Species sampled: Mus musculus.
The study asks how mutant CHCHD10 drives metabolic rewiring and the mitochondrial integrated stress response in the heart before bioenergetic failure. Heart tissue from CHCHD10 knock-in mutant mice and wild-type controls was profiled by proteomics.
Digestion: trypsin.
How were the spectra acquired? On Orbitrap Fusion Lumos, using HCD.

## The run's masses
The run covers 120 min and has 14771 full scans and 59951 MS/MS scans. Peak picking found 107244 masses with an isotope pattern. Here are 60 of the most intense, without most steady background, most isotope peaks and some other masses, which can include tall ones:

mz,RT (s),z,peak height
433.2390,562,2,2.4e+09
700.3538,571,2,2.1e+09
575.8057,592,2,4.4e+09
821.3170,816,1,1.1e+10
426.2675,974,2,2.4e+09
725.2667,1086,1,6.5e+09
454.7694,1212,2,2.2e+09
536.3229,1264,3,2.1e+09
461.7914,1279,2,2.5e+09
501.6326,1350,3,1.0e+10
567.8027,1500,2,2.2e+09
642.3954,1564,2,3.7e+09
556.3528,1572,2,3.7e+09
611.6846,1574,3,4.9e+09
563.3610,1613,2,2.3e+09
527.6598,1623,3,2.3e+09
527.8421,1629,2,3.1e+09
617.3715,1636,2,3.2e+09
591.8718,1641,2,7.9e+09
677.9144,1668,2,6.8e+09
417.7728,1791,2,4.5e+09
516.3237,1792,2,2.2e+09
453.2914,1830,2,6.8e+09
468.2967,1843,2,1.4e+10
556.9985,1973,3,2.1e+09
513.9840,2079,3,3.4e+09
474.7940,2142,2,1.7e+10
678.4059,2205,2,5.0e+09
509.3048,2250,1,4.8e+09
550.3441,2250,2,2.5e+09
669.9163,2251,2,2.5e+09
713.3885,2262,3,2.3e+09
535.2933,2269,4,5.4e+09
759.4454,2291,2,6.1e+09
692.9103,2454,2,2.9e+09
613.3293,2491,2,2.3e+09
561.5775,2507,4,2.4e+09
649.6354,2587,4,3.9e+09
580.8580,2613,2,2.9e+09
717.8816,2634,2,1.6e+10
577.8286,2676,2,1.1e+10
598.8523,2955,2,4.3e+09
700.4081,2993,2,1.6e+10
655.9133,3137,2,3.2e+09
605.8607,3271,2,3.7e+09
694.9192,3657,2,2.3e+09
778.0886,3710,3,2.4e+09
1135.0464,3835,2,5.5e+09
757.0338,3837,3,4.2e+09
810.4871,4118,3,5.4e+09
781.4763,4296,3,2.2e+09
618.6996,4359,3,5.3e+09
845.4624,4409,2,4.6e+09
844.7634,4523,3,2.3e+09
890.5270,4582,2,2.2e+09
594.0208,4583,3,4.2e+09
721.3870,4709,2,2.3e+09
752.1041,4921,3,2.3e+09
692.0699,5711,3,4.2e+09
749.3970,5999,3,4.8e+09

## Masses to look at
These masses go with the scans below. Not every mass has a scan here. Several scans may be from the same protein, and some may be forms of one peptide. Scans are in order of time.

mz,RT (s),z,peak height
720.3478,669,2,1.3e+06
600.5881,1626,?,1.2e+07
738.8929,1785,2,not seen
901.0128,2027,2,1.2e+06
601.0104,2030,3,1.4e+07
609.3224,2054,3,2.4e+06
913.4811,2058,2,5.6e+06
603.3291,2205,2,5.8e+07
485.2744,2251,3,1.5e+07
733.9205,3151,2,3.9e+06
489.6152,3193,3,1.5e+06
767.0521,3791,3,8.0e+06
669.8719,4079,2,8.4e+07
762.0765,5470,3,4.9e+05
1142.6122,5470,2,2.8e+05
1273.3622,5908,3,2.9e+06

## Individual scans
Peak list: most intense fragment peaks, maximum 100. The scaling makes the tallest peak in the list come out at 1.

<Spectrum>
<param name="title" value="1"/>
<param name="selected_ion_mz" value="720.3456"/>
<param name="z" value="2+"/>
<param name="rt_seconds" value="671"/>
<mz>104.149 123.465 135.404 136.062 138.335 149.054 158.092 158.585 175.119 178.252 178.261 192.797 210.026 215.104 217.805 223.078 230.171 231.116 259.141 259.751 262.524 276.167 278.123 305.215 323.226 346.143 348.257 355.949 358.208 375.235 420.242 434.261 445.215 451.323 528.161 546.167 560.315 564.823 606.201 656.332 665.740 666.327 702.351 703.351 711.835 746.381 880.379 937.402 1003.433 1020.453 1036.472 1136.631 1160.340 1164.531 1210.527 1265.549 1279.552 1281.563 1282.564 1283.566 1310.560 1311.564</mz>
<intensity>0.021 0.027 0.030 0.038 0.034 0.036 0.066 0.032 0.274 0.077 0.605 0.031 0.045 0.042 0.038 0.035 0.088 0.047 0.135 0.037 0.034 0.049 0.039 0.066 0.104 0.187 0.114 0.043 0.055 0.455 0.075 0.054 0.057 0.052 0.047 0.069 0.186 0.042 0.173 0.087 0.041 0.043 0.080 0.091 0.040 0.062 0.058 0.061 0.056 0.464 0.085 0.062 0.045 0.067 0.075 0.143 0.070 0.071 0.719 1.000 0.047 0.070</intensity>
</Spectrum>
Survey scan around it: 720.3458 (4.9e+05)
Top candidate: [+304.2071]-DNC[+57.0215]GEGVQTR
Certainty: high
Protein: Thrombospondin type-1 domain-containing protein 7A (Thsd7a, Q69ZU6)
Ions assigned: 158.092: y1-NH3; 175.119: y1; 259.141: y2-NH3; 276.167: y2; 305.215: whole tag; 420.242: b1; 560.315: y5; 666.327: a3; 711.835: parent-NH3^2; 746.381: y7; 880.379: b5; 937.402: b6; 1003.433: y9-NH3; 1020.453: y9; 1036.472: b7; 1164.531: b8

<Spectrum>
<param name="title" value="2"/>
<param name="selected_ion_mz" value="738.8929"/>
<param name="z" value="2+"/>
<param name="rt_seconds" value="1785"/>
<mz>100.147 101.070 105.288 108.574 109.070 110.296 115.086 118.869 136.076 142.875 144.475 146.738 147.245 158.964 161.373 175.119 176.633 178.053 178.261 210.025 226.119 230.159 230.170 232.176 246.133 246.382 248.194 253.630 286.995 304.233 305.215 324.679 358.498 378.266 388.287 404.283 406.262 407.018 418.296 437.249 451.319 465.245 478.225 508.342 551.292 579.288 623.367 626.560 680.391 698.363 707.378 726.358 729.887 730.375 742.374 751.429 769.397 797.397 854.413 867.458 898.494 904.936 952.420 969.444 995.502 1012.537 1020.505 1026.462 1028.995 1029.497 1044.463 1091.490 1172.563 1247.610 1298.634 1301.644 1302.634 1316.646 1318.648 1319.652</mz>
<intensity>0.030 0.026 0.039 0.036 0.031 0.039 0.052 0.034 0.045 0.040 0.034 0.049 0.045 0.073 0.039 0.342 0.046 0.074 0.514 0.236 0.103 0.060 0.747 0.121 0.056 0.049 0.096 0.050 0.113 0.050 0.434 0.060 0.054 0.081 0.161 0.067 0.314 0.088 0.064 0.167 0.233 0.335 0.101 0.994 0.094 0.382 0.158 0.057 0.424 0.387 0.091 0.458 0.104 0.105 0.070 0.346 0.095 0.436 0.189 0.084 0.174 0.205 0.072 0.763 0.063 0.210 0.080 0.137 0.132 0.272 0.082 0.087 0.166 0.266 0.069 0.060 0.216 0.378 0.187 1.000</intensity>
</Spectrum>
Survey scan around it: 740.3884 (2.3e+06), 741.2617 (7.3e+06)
Top candidate: [+304.2071]-C[+57.0215]NFAGDGK[+304.2071]
Certainty: high
Protein: Arpin (Arpin, Q9D0A3)
Ions assigned: 305.215: whole tag; 437.249: a1; 451.319: y1; 465.245: b1; 508.342: y2; 551.292: a2; 579.288: b2; 623.367: y3; 680.391: y4; 698.363: a3; 726.358: b3; 729.887: parent-H2O^2; 730.375: parent-NH3^2; 751.429: y5; 769.397: a4; 797.397: b4; 854.413: b5; 898.494: y6; 952.420: b6-NH3; 969.444: b6; 995.502: y7-NH3; 1012.537: y7; 1026.462: b7

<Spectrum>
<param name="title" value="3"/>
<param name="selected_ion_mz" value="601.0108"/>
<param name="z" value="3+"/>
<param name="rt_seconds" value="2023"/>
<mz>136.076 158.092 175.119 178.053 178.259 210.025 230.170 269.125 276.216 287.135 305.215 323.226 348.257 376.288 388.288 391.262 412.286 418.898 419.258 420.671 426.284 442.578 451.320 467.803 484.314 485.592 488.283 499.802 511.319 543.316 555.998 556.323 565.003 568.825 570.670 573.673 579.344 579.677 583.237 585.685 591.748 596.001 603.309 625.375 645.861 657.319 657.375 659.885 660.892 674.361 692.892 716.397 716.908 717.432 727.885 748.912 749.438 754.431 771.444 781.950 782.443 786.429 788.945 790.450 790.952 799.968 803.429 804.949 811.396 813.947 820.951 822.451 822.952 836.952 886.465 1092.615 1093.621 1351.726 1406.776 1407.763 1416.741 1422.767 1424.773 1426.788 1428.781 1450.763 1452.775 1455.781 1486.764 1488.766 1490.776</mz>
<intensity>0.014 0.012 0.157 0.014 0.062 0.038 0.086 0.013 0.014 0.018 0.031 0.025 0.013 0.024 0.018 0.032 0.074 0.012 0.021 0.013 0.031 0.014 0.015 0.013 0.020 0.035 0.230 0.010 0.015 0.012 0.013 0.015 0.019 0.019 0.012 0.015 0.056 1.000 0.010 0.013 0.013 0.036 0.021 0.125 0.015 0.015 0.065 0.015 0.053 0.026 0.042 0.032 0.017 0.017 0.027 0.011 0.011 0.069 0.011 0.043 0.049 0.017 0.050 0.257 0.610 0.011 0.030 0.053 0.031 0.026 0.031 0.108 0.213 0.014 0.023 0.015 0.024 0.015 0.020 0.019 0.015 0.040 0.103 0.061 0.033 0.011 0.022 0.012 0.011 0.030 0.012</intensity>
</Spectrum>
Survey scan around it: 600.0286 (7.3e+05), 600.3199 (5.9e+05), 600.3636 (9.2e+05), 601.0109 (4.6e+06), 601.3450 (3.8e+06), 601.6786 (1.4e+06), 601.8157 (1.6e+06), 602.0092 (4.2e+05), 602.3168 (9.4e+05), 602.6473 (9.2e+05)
Top candidate: [+304.2071]-NK[+304.2071]M[+15.9949]SLDAIER
Certainty: high
Protein: Carnitine O-palmitoyltransferase 1, muscle isoform (Cpt1b, Q924X2)
Ions assigned: 158.092: y1-NH3; 175.119: y1; 287.135: y2-NH3; 305.215: whole tag; 391.262: a1; 419.258: b1; 426.284: b2^2; 488.283: y4; 499.802: b3^2; 543.316: b4^2; 579.677: parent-CH4SO^3; 603.309: y5; 657.375: b6^2; 692.892: b7^2; 716.397: y6; 749.438: b8^2; 803.429: y7; 804.949: b9-H2O^2; 813.947: b9^2; 886.465: y8-CH4SO

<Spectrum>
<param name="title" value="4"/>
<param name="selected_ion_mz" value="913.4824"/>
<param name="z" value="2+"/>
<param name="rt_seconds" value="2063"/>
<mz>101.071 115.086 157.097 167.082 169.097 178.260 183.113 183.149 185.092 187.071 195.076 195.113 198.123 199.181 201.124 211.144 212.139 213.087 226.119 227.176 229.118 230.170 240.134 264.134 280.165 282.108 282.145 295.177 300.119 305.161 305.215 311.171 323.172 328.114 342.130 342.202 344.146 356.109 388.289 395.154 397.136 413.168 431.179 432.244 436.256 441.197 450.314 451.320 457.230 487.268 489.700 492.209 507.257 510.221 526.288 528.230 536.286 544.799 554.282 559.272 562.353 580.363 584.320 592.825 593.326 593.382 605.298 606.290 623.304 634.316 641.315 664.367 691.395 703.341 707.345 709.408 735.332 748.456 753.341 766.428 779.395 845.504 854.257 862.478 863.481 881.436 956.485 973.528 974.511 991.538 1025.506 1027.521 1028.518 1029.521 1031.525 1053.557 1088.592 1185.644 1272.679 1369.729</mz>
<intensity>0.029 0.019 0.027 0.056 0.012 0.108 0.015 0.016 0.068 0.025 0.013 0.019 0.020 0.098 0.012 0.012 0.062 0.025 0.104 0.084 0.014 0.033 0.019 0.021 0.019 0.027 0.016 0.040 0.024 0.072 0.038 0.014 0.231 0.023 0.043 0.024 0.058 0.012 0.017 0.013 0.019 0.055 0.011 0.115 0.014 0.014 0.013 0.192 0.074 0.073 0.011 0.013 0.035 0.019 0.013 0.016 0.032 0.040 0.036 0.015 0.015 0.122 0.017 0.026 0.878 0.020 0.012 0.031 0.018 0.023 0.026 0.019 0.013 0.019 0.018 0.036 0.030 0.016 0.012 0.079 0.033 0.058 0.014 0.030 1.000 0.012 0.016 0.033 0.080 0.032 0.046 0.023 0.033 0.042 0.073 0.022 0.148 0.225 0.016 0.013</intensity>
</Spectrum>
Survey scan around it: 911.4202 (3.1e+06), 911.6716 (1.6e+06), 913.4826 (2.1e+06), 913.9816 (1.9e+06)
Top candidate: ILDDPSPPQPGEEK[+304.2071]
Certainty: high
Protein: Carnitine O-palmitoyltransferase 1, muscle isoform (Cpt1b, Q924X2)
Ions assigned: 101.071: Q immonium; 157.097: int. PS-CO; 167.082: int. PS-H2O; 185.092: int. PS; 187.071: int. GE; 195.113: int. PP; 198.123: int. PQ-CO; 199.181: a2; 201.124: int. LD-CO; 213.087: int. DP; 226.119: int. PQ; 227.176: b2; 229.118: int. LD; 264.134: int. PSP-H2O; 282.108: int. DPS-H2O; 282.145: int. PSP; 300.119: int. DPS; 305.215: whole tag; 323.172: int. PPQ; 328.114: int. DDP; 342.202: b3; 344.146: int. LDD; 413.168: int. PGEE; 441.197: int. LDDP; 451.320: y1; 457.230: b4; 507.257: int. PSPPQ; 526.288: a5; 536.286: y7-NH3^2; 544.799: y7^2; 554.282: b5; 562.353: y2-H2O; 580.363: y2; 584.320: y8-H2O^2; 593.326: y8^2; 606.290: int. PPQPGE; 623.304: b6-H2O; 641.315: b6; 691.395: y3-H2O; 709.408: y3; 766.428: y4; 863.481: y5; 973.528: y6-H2O; 974.511: y6-NH3; 991.538: y6; 1088.592: y7; 1185.644: y8; 1272.679: y9; 1369.729: y10

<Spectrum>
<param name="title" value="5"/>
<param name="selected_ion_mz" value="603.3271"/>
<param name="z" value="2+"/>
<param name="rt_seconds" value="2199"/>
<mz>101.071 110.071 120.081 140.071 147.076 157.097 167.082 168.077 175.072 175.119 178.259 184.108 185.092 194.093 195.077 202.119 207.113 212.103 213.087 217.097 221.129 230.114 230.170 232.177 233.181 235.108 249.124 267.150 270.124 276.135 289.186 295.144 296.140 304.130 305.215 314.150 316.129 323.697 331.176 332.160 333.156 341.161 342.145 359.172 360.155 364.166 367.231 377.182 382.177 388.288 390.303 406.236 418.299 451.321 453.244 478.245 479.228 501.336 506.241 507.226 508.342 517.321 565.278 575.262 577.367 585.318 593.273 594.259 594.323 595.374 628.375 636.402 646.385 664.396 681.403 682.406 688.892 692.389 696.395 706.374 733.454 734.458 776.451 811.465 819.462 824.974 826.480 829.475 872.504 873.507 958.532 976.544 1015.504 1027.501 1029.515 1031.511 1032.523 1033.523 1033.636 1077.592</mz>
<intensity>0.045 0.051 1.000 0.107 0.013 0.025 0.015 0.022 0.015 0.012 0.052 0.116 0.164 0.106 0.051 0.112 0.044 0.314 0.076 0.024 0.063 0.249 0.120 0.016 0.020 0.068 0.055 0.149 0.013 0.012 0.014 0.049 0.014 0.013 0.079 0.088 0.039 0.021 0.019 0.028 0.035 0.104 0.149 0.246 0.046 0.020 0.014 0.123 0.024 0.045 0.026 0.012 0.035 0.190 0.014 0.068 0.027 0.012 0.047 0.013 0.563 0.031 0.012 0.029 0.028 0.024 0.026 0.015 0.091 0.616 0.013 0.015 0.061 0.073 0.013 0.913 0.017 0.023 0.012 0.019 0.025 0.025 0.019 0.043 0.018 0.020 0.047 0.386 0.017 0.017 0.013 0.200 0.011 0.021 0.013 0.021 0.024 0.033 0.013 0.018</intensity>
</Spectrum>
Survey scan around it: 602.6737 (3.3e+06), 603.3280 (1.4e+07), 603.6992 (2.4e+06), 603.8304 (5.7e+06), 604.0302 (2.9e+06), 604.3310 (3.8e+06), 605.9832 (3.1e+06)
Top candidate: QTFFSSGK[+304.2071]
Certainty: high
Protein: Carnitine O-palmitoyltransferase 1, muscle isoform (Cpt1b, Q924X2)
Ions assigned: 101.071: a1; 120.081: F immonium; 147.076: int. SS-CO; 175.072: int. SS; 202.119: a2; 207.113: int. FS-CO; 212.103: b2-H2O; 213.087: b2-NH3; 217.097: int. FS-H2O; 221.129: int. TF-CO; 230.114: b2; 235.108: int. FS; 249.124: int. TF; 267.150: int. FF-CO; 295.144: int. FF; 305.215: whole tag; 359.172: b3-H2O; 360.155: b3-NH3; 364.166: int. FFS-H2O; 377.182: b3; 382.177: int. FFS; 406.236: y5-H2O^2; 451.321: y1; 506.241: b4-H2O; 507.226: b4-NH3; 508.342: y2; 577.367: y3-H2O; 593.273: b5-H2O; 594.259: b5-NH3; 594.323: parent-H2O^2; 595.374: y3; 664.396: y4-H2O; 682.406: y4; 811.465: y5-H2O; 829.475: y5; 958.532: y6-H2O; 976.544: y6; 1077.592: y7

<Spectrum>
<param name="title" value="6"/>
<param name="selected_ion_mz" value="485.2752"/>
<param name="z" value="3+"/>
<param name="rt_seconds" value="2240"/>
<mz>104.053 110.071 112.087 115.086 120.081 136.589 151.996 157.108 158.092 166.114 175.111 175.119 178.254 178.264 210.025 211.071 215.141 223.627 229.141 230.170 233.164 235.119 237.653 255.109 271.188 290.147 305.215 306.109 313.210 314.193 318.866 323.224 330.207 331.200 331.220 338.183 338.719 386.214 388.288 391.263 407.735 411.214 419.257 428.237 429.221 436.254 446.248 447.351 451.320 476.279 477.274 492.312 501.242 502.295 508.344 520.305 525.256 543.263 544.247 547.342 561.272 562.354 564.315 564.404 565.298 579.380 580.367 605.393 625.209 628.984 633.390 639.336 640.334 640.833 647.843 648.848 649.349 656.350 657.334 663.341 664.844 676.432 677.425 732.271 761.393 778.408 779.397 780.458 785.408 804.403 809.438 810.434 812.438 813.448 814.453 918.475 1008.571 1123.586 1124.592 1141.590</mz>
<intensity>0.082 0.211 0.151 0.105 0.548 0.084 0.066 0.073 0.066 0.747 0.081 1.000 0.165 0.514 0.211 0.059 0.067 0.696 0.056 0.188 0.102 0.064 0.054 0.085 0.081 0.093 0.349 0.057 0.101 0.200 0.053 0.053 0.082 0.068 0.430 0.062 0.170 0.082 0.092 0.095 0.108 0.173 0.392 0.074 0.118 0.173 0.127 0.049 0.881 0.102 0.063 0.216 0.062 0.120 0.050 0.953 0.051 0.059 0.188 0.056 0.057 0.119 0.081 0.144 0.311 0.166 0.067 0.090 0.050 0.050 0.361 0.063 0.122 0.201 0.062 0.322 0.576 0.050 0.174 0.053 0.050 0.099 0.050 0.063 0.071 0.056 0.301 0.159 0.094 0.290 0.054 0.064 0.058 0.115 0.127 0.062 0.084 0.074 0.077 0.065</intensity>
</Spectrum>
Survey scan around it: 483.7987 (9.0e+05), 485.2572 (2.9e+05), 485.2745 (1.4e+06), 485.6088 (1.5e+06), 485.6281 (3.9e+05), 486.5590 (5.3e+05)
Top candidate: [+304.2071]-NTLFIDDRR
Certainty: high
Protein: Acid ceramidase (Asah1, Q9WV54)
Ions assigned: 112.087: R-NH3 immonium; 120.081: F immonium; 157.108: y1-H2O; 158.092: y1-NH3; 166.114: y2^2; 175.119: y1; 215.141: int. TL; 223.627: y3^2; 305.215: whole tag; 313.210: y2-H2O; 314.193: y2-NH3; 331.220: y2; 391.263: a1; 411.214: y6^2; 419.257: b1; 428.237: y3-H2O; 429.221: y3-NH3; 446.248: y3; 492.312: a2; 502.295: b2-H2O; 520.305: b2; 543.263: y4-H2O; 544.247: y4-NH3; 561.272: y4; 605.393: a3; 633.390: b3; 656.350: y5-H2O; 657.334: y5-NH3; 780.458: b4; 804.403: y6-NH3; 1008.571: b6; 1123.586: b7; 1124.592: b7 M+1

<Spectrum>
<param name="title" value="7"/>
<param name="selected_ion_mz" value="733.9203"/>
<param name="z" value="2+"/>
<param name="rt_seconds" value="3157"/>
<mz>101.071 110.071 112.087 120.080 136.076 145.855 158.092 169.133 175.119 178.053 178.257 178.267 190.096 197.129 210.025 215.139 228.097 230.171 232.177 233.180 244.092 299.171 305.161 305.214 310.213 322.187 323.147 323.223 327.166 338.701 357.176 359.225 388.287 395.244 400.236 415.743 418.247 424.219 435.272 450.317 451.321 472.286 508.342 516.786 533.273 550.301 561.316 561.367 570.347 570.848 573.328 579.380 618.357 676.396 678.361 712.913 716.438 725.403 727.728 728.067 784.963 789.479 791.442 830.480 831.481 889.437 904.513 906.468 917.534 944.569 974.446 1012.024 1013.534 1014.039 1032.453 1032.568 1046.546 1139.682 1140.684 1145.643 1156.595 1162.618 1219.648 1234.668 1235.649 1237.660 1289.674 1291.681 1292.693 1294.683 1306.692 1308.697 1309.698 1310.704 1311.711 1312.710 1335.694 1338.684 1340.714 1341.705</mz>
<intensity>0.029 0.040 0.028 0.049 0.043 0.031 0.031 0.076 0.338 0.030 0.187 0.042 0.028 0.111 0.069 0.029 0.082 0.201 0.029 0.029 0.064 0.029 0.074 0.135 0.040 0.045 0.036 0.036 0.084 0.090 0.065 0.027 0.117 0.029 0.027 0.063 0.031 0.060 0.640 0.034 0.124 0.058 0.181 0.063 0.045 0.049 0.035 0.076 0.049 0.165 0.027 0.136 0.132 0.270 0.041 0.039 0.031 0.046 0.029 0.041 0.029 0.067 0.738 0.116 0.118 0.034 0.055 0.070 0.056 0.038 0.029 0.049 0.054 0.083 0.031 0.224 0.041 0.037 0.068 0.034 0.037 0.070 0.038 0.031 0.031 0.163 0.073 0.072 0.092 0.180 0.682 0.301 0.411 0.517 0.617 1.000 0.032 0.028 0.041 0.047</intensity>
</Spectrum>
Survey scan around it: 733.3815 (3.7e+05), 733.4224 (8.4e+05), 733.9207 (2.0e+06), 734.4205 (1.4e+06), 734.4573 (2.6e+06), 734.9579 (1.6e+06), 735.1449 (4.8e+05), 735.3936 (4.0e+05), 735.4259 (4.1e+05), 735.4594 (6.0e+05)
Top candidate: K[+304.2071]QDLQDLFR
Certainty: medium
Next best: [+304.2071]-KQDLQDLFR (very low)
Same sequence; the site is what is uncertain.
Protein: Carnitine O-palmitoyltransferase 1, muscle isoform (Cpt1b, Q924X2)
Ions assigned (top candidate): 101.071: Q immonium; 112.087: R-NH3 immonium; 120.080: F immonium; 158.092: y1-NH3; 175.119: y1; 305.161: y2-NH3; 305.214: whole tag; 322.187: y2; 357.176: int. QDL; 395.244: b4^2; 418.247: y3-NH3; 435.272: y3; 516.786: b6^2; 533.273: y4-NH3; 550.301: y4; 561.367: b2; 573.328: b7^2; 676.396: b3; 678.361: y5; 725.403: parent-NH3^2; 789.479: b4; 791.442: y6; 889.437: y7-NH3; 906.468: y7; 917.534: b5; 1032.568: b6; 1145.643: b7

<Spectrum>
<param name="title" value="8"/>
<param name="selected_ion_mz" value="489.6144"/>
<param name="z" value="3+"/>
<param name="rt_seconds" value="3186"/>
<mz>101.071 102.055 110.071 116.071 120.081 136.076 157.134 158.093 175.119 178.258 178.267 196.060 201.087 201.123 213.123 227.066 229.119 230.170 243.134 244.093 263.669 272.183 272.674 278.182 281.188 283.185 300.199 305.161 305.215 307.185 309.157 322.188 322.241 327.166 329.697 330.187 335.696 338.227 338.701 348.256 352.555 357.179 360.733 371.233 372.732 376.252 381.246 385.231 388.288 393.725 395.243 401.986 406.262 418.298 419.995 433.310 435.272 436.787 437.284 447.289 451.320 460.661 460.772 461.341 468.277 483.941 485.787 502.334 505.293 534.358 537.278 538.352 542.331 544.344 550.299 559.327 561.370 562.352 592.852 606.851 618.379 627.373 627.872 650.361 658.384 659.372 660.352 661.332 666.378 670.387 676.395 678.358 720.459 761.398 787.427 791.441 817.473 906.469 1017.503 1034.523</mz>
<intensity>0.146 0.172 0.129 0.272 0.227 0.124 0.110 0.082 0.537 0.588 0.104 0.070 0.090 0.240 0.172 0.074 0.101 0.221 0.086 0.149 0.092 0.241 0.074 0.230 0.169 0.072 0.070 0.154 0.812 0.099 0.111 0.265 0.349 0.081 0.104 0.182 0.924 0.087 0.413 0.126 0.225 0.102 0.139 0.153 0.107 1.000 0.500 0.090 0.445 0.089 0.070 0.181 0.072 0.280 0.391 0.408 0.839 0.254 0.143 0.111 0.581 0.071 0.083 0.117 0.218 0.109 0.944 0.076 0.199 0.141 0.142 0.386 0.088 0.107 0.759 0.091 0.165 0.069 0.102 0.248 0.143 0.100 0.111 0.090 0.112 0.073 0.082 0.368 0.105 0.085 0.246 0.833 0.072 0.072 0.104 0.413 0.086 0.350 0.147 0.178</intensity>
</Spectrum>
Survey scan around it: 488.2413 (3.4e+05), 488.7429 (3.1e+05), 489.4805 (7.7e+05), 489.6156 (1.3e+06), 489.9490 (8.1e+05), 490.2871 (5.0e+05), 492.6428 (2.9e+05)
Top candidate: [+304.2071]-KQDLQDLFR
Certainty: high
Protein: Carnitine O-palmitoyltransferase 1, muscle isoform (Cpt1b, Q924X2)
Ions assigned: 101.071: Q immonium; 120.081: F immonium; 158.093: y1-NH3; 175.119: y1; 272.183: b2-H2O^2; 272.674: b2-NH3^2; 281.188: b2^2; 305.161: y2-NH3; 305.215: whole tag; 322.188: y2; 329.697: b3-H2O^2; 330.187: b3-NH3^2; 338.701: b3^2; 357.179: int. QDL; 395.243: b4^2; 433.310: b1; 435.272: y3; 483.941: parent-NH3^3; 544.344: b2-NH3; 550.299: y4; 561.370: b2; 658.384: b3-H2O; 659.372: b3-NH3; 660.352: y5-H2O; 661.332: y5-NH3; 676.395: b3; 678.358: y5; 791.441: y6; 906.469: y7; 1017.503: y8-NH3; 1034.523: y8

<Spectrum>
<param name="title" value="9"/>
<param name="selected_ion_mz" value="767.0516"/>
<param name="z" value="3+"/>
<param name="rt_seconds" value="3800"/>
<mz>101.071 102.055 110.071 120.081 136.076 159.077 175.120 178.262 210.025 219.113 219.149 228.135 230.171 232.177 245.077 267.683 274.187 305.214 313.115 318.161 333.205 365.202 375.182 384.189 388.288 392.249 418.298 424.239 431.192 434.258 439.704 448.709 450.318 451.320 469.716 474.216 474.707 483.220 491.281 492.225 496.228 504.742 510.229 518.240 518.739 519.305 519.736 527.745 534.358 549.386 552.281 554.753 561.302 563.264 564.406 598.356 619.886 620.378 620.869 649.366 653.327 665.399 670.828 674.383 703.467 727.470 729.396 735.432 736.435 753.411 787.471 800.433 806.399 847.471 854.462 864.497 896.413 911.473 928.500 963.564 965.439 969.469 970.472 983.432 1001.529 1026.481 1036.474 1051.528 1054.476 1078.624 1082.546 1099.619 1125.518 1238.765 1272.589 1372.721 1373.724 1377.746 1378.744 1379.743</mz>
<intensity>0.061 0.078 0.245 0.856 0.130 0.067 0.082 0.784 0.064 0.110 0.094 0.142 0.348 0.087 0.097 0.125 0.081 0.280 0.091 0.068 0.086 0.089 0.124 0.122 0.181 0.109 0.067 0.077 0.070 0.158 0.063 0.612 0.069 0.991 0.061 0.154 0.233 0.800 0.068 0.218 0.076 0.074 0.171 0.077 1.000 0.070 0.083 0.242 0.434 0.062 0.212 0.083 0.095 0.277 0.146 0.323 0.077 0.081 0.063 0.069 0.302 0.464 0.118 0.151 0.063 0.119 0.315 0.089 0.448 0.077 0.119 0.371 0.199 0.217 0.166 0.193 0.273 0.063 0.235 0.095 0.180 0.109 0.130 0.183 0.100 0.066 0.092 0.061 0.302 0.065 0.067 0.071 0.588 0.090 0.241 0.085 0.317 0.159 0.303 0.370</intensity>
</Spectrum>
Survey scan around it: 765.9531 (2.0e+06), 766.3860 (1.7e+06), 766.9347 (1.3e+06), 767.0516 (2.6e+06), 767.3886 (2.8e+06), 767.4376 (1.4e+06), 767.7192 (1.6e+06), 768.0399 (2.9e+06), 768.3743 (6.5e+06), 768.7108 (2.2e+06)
Top candidate: [+304.2071]-SC[+57.0215]TNESAAFVQAMM[+15.9949]K[+304.2071]
Certainty: high
Protein: Carnitine O-palmitoyltransferase 1, muscle isoform (Cpt1b, Q924X2)
Ions assigned: 101.071: Q immonium; 102.055: E immonium; 120.081: F immonium; 305.214: whole tag; 333.205: y3-CH4SO^2; 365.202: y3^2; 392.249: b1; 451.320: y1; 534.358: y2-CH4SO; 552.281: b2; 598.356: y2; 653.327: b3; 665.399: y3-CH4SO; 729.396: y3; 736.435: y4-CH4SO; 800.433: y4; 864.497: y5-CH4SO; 896.413: b5; 911.473: y5-NH3; 928.500: y5; 963.564: y6-CH4SO; 965.439: b6-H2O; 983.432: b6; 1026.481: a7; 1036.474: b7-H2O; 1054.476: b7; 1125.518: b8; 1272.589: b9
Another precursor seems to contribute: [+304.2071]-EGWEYLK[+304.2071] (2+, m/z 766.94): 491.281: b2; 564.406: y2; 727.470: y3; 806.399: b4; 969.469: b5; 1082.546: b6; 1099.619: y6

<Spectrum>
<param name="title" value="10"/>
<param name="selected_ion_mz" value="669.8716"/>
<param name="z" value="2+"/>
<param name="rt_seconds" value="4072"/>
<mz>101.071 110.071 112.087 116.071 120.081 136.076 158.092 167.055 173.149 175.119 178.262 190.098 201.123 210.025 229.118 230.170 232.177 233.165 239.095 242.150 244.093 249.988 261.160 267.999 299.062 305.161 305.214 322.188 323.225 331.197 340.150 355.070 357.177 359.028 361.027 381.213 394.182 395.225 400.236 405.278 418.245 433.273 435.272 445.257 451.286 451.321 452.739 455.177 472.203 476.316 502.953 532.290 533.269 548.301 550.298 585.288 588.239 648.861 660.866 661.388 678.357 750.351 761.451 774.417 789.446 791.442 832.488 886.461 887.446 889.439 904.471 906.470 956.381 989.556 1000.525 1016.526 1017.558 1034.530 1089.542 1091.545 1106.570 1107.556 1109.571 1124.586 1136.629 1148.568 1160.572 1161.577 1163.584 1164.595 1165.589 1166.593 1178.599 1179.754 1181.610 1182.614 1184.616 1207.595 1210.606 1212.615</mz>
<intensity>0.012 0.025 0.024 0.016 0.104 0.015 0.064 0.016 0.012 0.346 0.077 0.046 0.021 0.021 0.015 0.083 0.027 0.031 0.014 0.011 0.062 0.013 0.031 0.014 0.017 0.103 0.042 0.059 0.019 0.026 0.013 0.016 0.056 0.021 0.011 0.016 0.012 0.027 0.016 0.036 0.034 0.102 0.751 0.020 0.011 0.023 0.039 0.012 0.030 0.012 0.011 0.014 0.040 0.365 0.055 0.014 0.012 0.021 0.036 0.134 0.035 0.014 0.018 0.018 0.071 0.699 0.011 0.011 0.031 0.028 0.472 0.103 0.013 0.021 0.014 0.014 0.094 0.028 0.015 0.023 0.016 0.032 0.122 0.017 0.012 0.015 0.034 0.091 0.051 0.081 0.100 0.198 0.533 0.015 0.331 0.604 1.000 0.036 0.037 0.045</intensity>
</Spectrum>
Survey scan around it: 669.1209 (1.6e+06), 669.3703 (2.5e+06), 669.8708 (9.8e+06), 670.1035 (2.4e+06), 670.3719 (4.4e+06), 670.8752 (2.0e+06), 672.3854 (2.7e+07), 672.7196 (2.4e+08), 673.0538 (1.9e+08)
Relative to scan 8, this peptide measures about 128.09 Da lighter. Shared peaks include that scan's y1, y2, y3, y4, y5, y6 and y7. Moved by the same mass: that scan's b2 to 433.273 (b1 here), b3 to 548.301 (b2 here).
Top candidate: [+304.2071]-QDLQDLFR
Certainty: high
Protein: Carnitine O-palmitoyltransferase 1, muscle isoform (Cpt1b, Q924X2)
Ions assigned: 101.071: Q immonium; 112.087: R-NH3 immonium; 120.081: F immonium; 158.092: y1-NH3; 175.119: y1; 201.123: int. DL-CO; 229.118: int. DL; 233.165: int. LF-CO; 242.150: int. LQ; 244.093: int. QD; 261.160: int. LF; 305.161: y2-NH3; 305.214: whole tag; 322.188: y2; 357.177: int. DLQ; 405.278: a1; 418.245: y3-NH3; 433.273: b1; 435.272: y3; 472.203: int. DLQD; 532.290: y4-H2O; 533.269: y4-NH3; 548.301: b2; 550.298: y4; 660.866: parent-H2O^2; 661.388: b3; 678.357: y5; 761.451: a4; 774.417: y6-NH3; 789.446: b4; 791.442: y6; 886.461: b5-H2O; 887.446: b5-NH3; 889.439: y7-NH3; 904.471: b5; 906.470: y7; 989.556: a6; 1000.525: b6-NH3; 1017.558: b6

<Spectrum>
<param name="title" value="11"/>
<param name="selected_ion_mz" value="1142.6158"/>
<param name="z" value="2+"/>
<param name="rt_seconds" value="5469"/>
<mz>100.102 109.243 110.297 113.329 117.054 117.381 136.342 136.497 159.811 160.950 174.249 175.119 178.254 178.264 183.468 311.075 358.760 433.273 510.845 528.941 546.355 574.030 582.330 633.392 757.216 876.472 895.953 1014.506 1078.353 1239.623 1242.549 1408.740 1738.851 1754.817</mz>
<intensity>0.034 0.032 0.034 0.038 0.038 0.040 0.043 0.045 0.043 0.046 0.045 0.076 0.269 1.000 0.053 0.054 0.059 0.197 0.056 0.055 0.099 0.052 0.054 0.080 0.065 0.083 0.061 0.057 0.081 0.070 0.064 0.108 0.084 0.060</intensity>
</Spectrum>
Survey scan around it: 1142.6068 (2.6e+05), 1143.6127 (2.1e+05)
Top candidate: [+304.2071]-QISQDFSELSTQLTGVAR
Certainty: fairly high
Protein: Vacuolar fusion protein MON1 homolog A (Mon1a, Q6PDG8)
Ions assigned: 175.119: y1; 433.273: b1; 546.355: b2; 633.392: b3; 876.472: b5; 1239.623: b8; 1408.740: y13; 1738.851: y16

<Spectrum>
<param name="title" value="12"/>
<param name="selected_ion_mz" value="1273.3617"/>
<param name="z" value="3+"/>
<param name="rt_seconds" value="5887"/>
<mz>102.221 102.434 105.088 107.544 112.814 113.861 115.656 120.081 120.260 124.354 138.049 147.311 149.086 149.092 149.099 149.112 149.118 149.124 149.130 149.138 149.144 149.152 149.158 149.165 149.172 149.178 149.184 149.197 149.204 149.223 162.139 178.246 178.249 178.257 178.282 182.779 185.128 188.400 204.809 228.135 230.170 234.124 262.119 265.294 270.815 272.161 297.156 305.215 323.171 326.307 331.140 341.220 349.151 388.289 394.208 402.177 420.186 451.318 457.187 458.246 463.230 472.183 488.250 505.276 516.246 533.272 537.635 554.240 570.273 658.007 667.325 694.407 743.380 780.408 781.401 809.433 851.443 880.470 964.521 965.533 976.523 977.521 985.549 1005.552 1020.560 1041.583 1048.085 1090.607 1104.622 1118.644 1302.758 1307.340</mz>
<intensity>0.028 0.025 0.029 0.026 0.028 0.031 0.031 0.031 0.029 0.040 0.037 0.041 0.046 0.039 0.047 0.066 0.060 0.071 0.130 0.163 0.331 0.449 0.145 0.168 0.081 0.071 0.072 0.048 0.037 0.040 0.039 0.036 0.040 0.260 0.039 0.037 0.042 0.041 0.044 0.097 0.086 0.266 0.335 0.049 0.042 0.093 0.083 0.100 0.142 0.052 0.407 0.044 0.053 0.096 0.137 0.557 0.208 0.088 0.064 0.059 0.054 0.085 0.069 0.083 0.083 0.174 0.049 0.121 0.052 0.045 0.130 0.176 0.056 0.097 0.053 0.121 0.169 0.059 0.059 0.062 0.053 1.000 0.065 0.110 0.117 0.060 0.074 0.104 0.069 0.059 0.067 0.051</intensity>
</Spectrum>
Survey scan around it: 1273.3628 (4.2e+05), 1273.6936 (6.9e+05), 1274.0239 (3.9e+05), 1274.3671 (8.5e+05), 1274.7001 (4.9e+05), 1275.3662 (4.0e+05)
Top candidate: none found

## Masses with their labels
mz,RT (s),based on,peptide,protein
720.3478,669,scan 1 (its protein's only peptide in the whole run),[+304.2071]-DNC[+57.0215]GEGVQTR,Thsd7a (rests on one peptide)
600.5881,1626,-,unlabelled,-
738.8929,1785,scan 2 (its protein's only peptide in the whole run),[+304.2071]-C[+57.0215]NFAGDGK[+304.2071],Arpin (rests on one peptide)
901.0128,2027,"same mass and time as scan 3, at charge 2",[+304.2071]-NK[+304.2071]M[+15.9949]SLDAIER,Cpt1b
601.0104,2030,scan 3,[+304.2071]-NK[+304.2071]M[+15.9949]SLDAIER,Cpt1b
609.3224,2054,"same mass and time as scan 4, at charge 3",ILDDPSPPQPGEEK[+304.2071],Cpt1b
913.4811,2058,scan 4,ILDDPSPPQPGEEK[+304.2071],Cpt1b
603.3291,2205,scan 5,QTFFSSGK[+304.2071],Cpt1b
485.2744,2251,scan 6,[+304.2071]-NTLFIDDRR,Asah1
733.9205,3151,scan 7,K[+304.2071]QDLQDLFR (site uncertain),Cpt1b
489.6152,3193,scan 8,[+304.2071]-KQDLQDLFR,Cpt1b
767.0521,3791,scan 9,[+304.2071]-SC[+57.0215]TNESAAFVQAMM[+15.9949]K[+304.2071],Cpt1b
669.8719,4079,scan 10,[+304.2071]-QDLQDLFR,Cpt1b
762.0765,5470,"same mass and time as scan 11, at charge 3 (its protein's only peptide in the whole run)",[+304.2071]-QISQDFSELSTQLTGVAR,Mon1a (rests on one peptide)
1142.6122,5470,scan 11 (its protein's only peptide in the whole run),[+304.2071]-QISQDFSELSTQLTGVAR,Mon1a (rests on one peptide)
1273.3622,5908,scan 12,unlabelled,-

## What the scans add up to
- Scans 3, 4, 5, 7, 8, 9 and 10: 6 peptides of Carnitine O-palmitoyltransferase 1, muscle isoform (Cpt1b, Q924X2). These scans cover residues 367-380, 397-414, 607-621 and 626-634 of its 772 residues.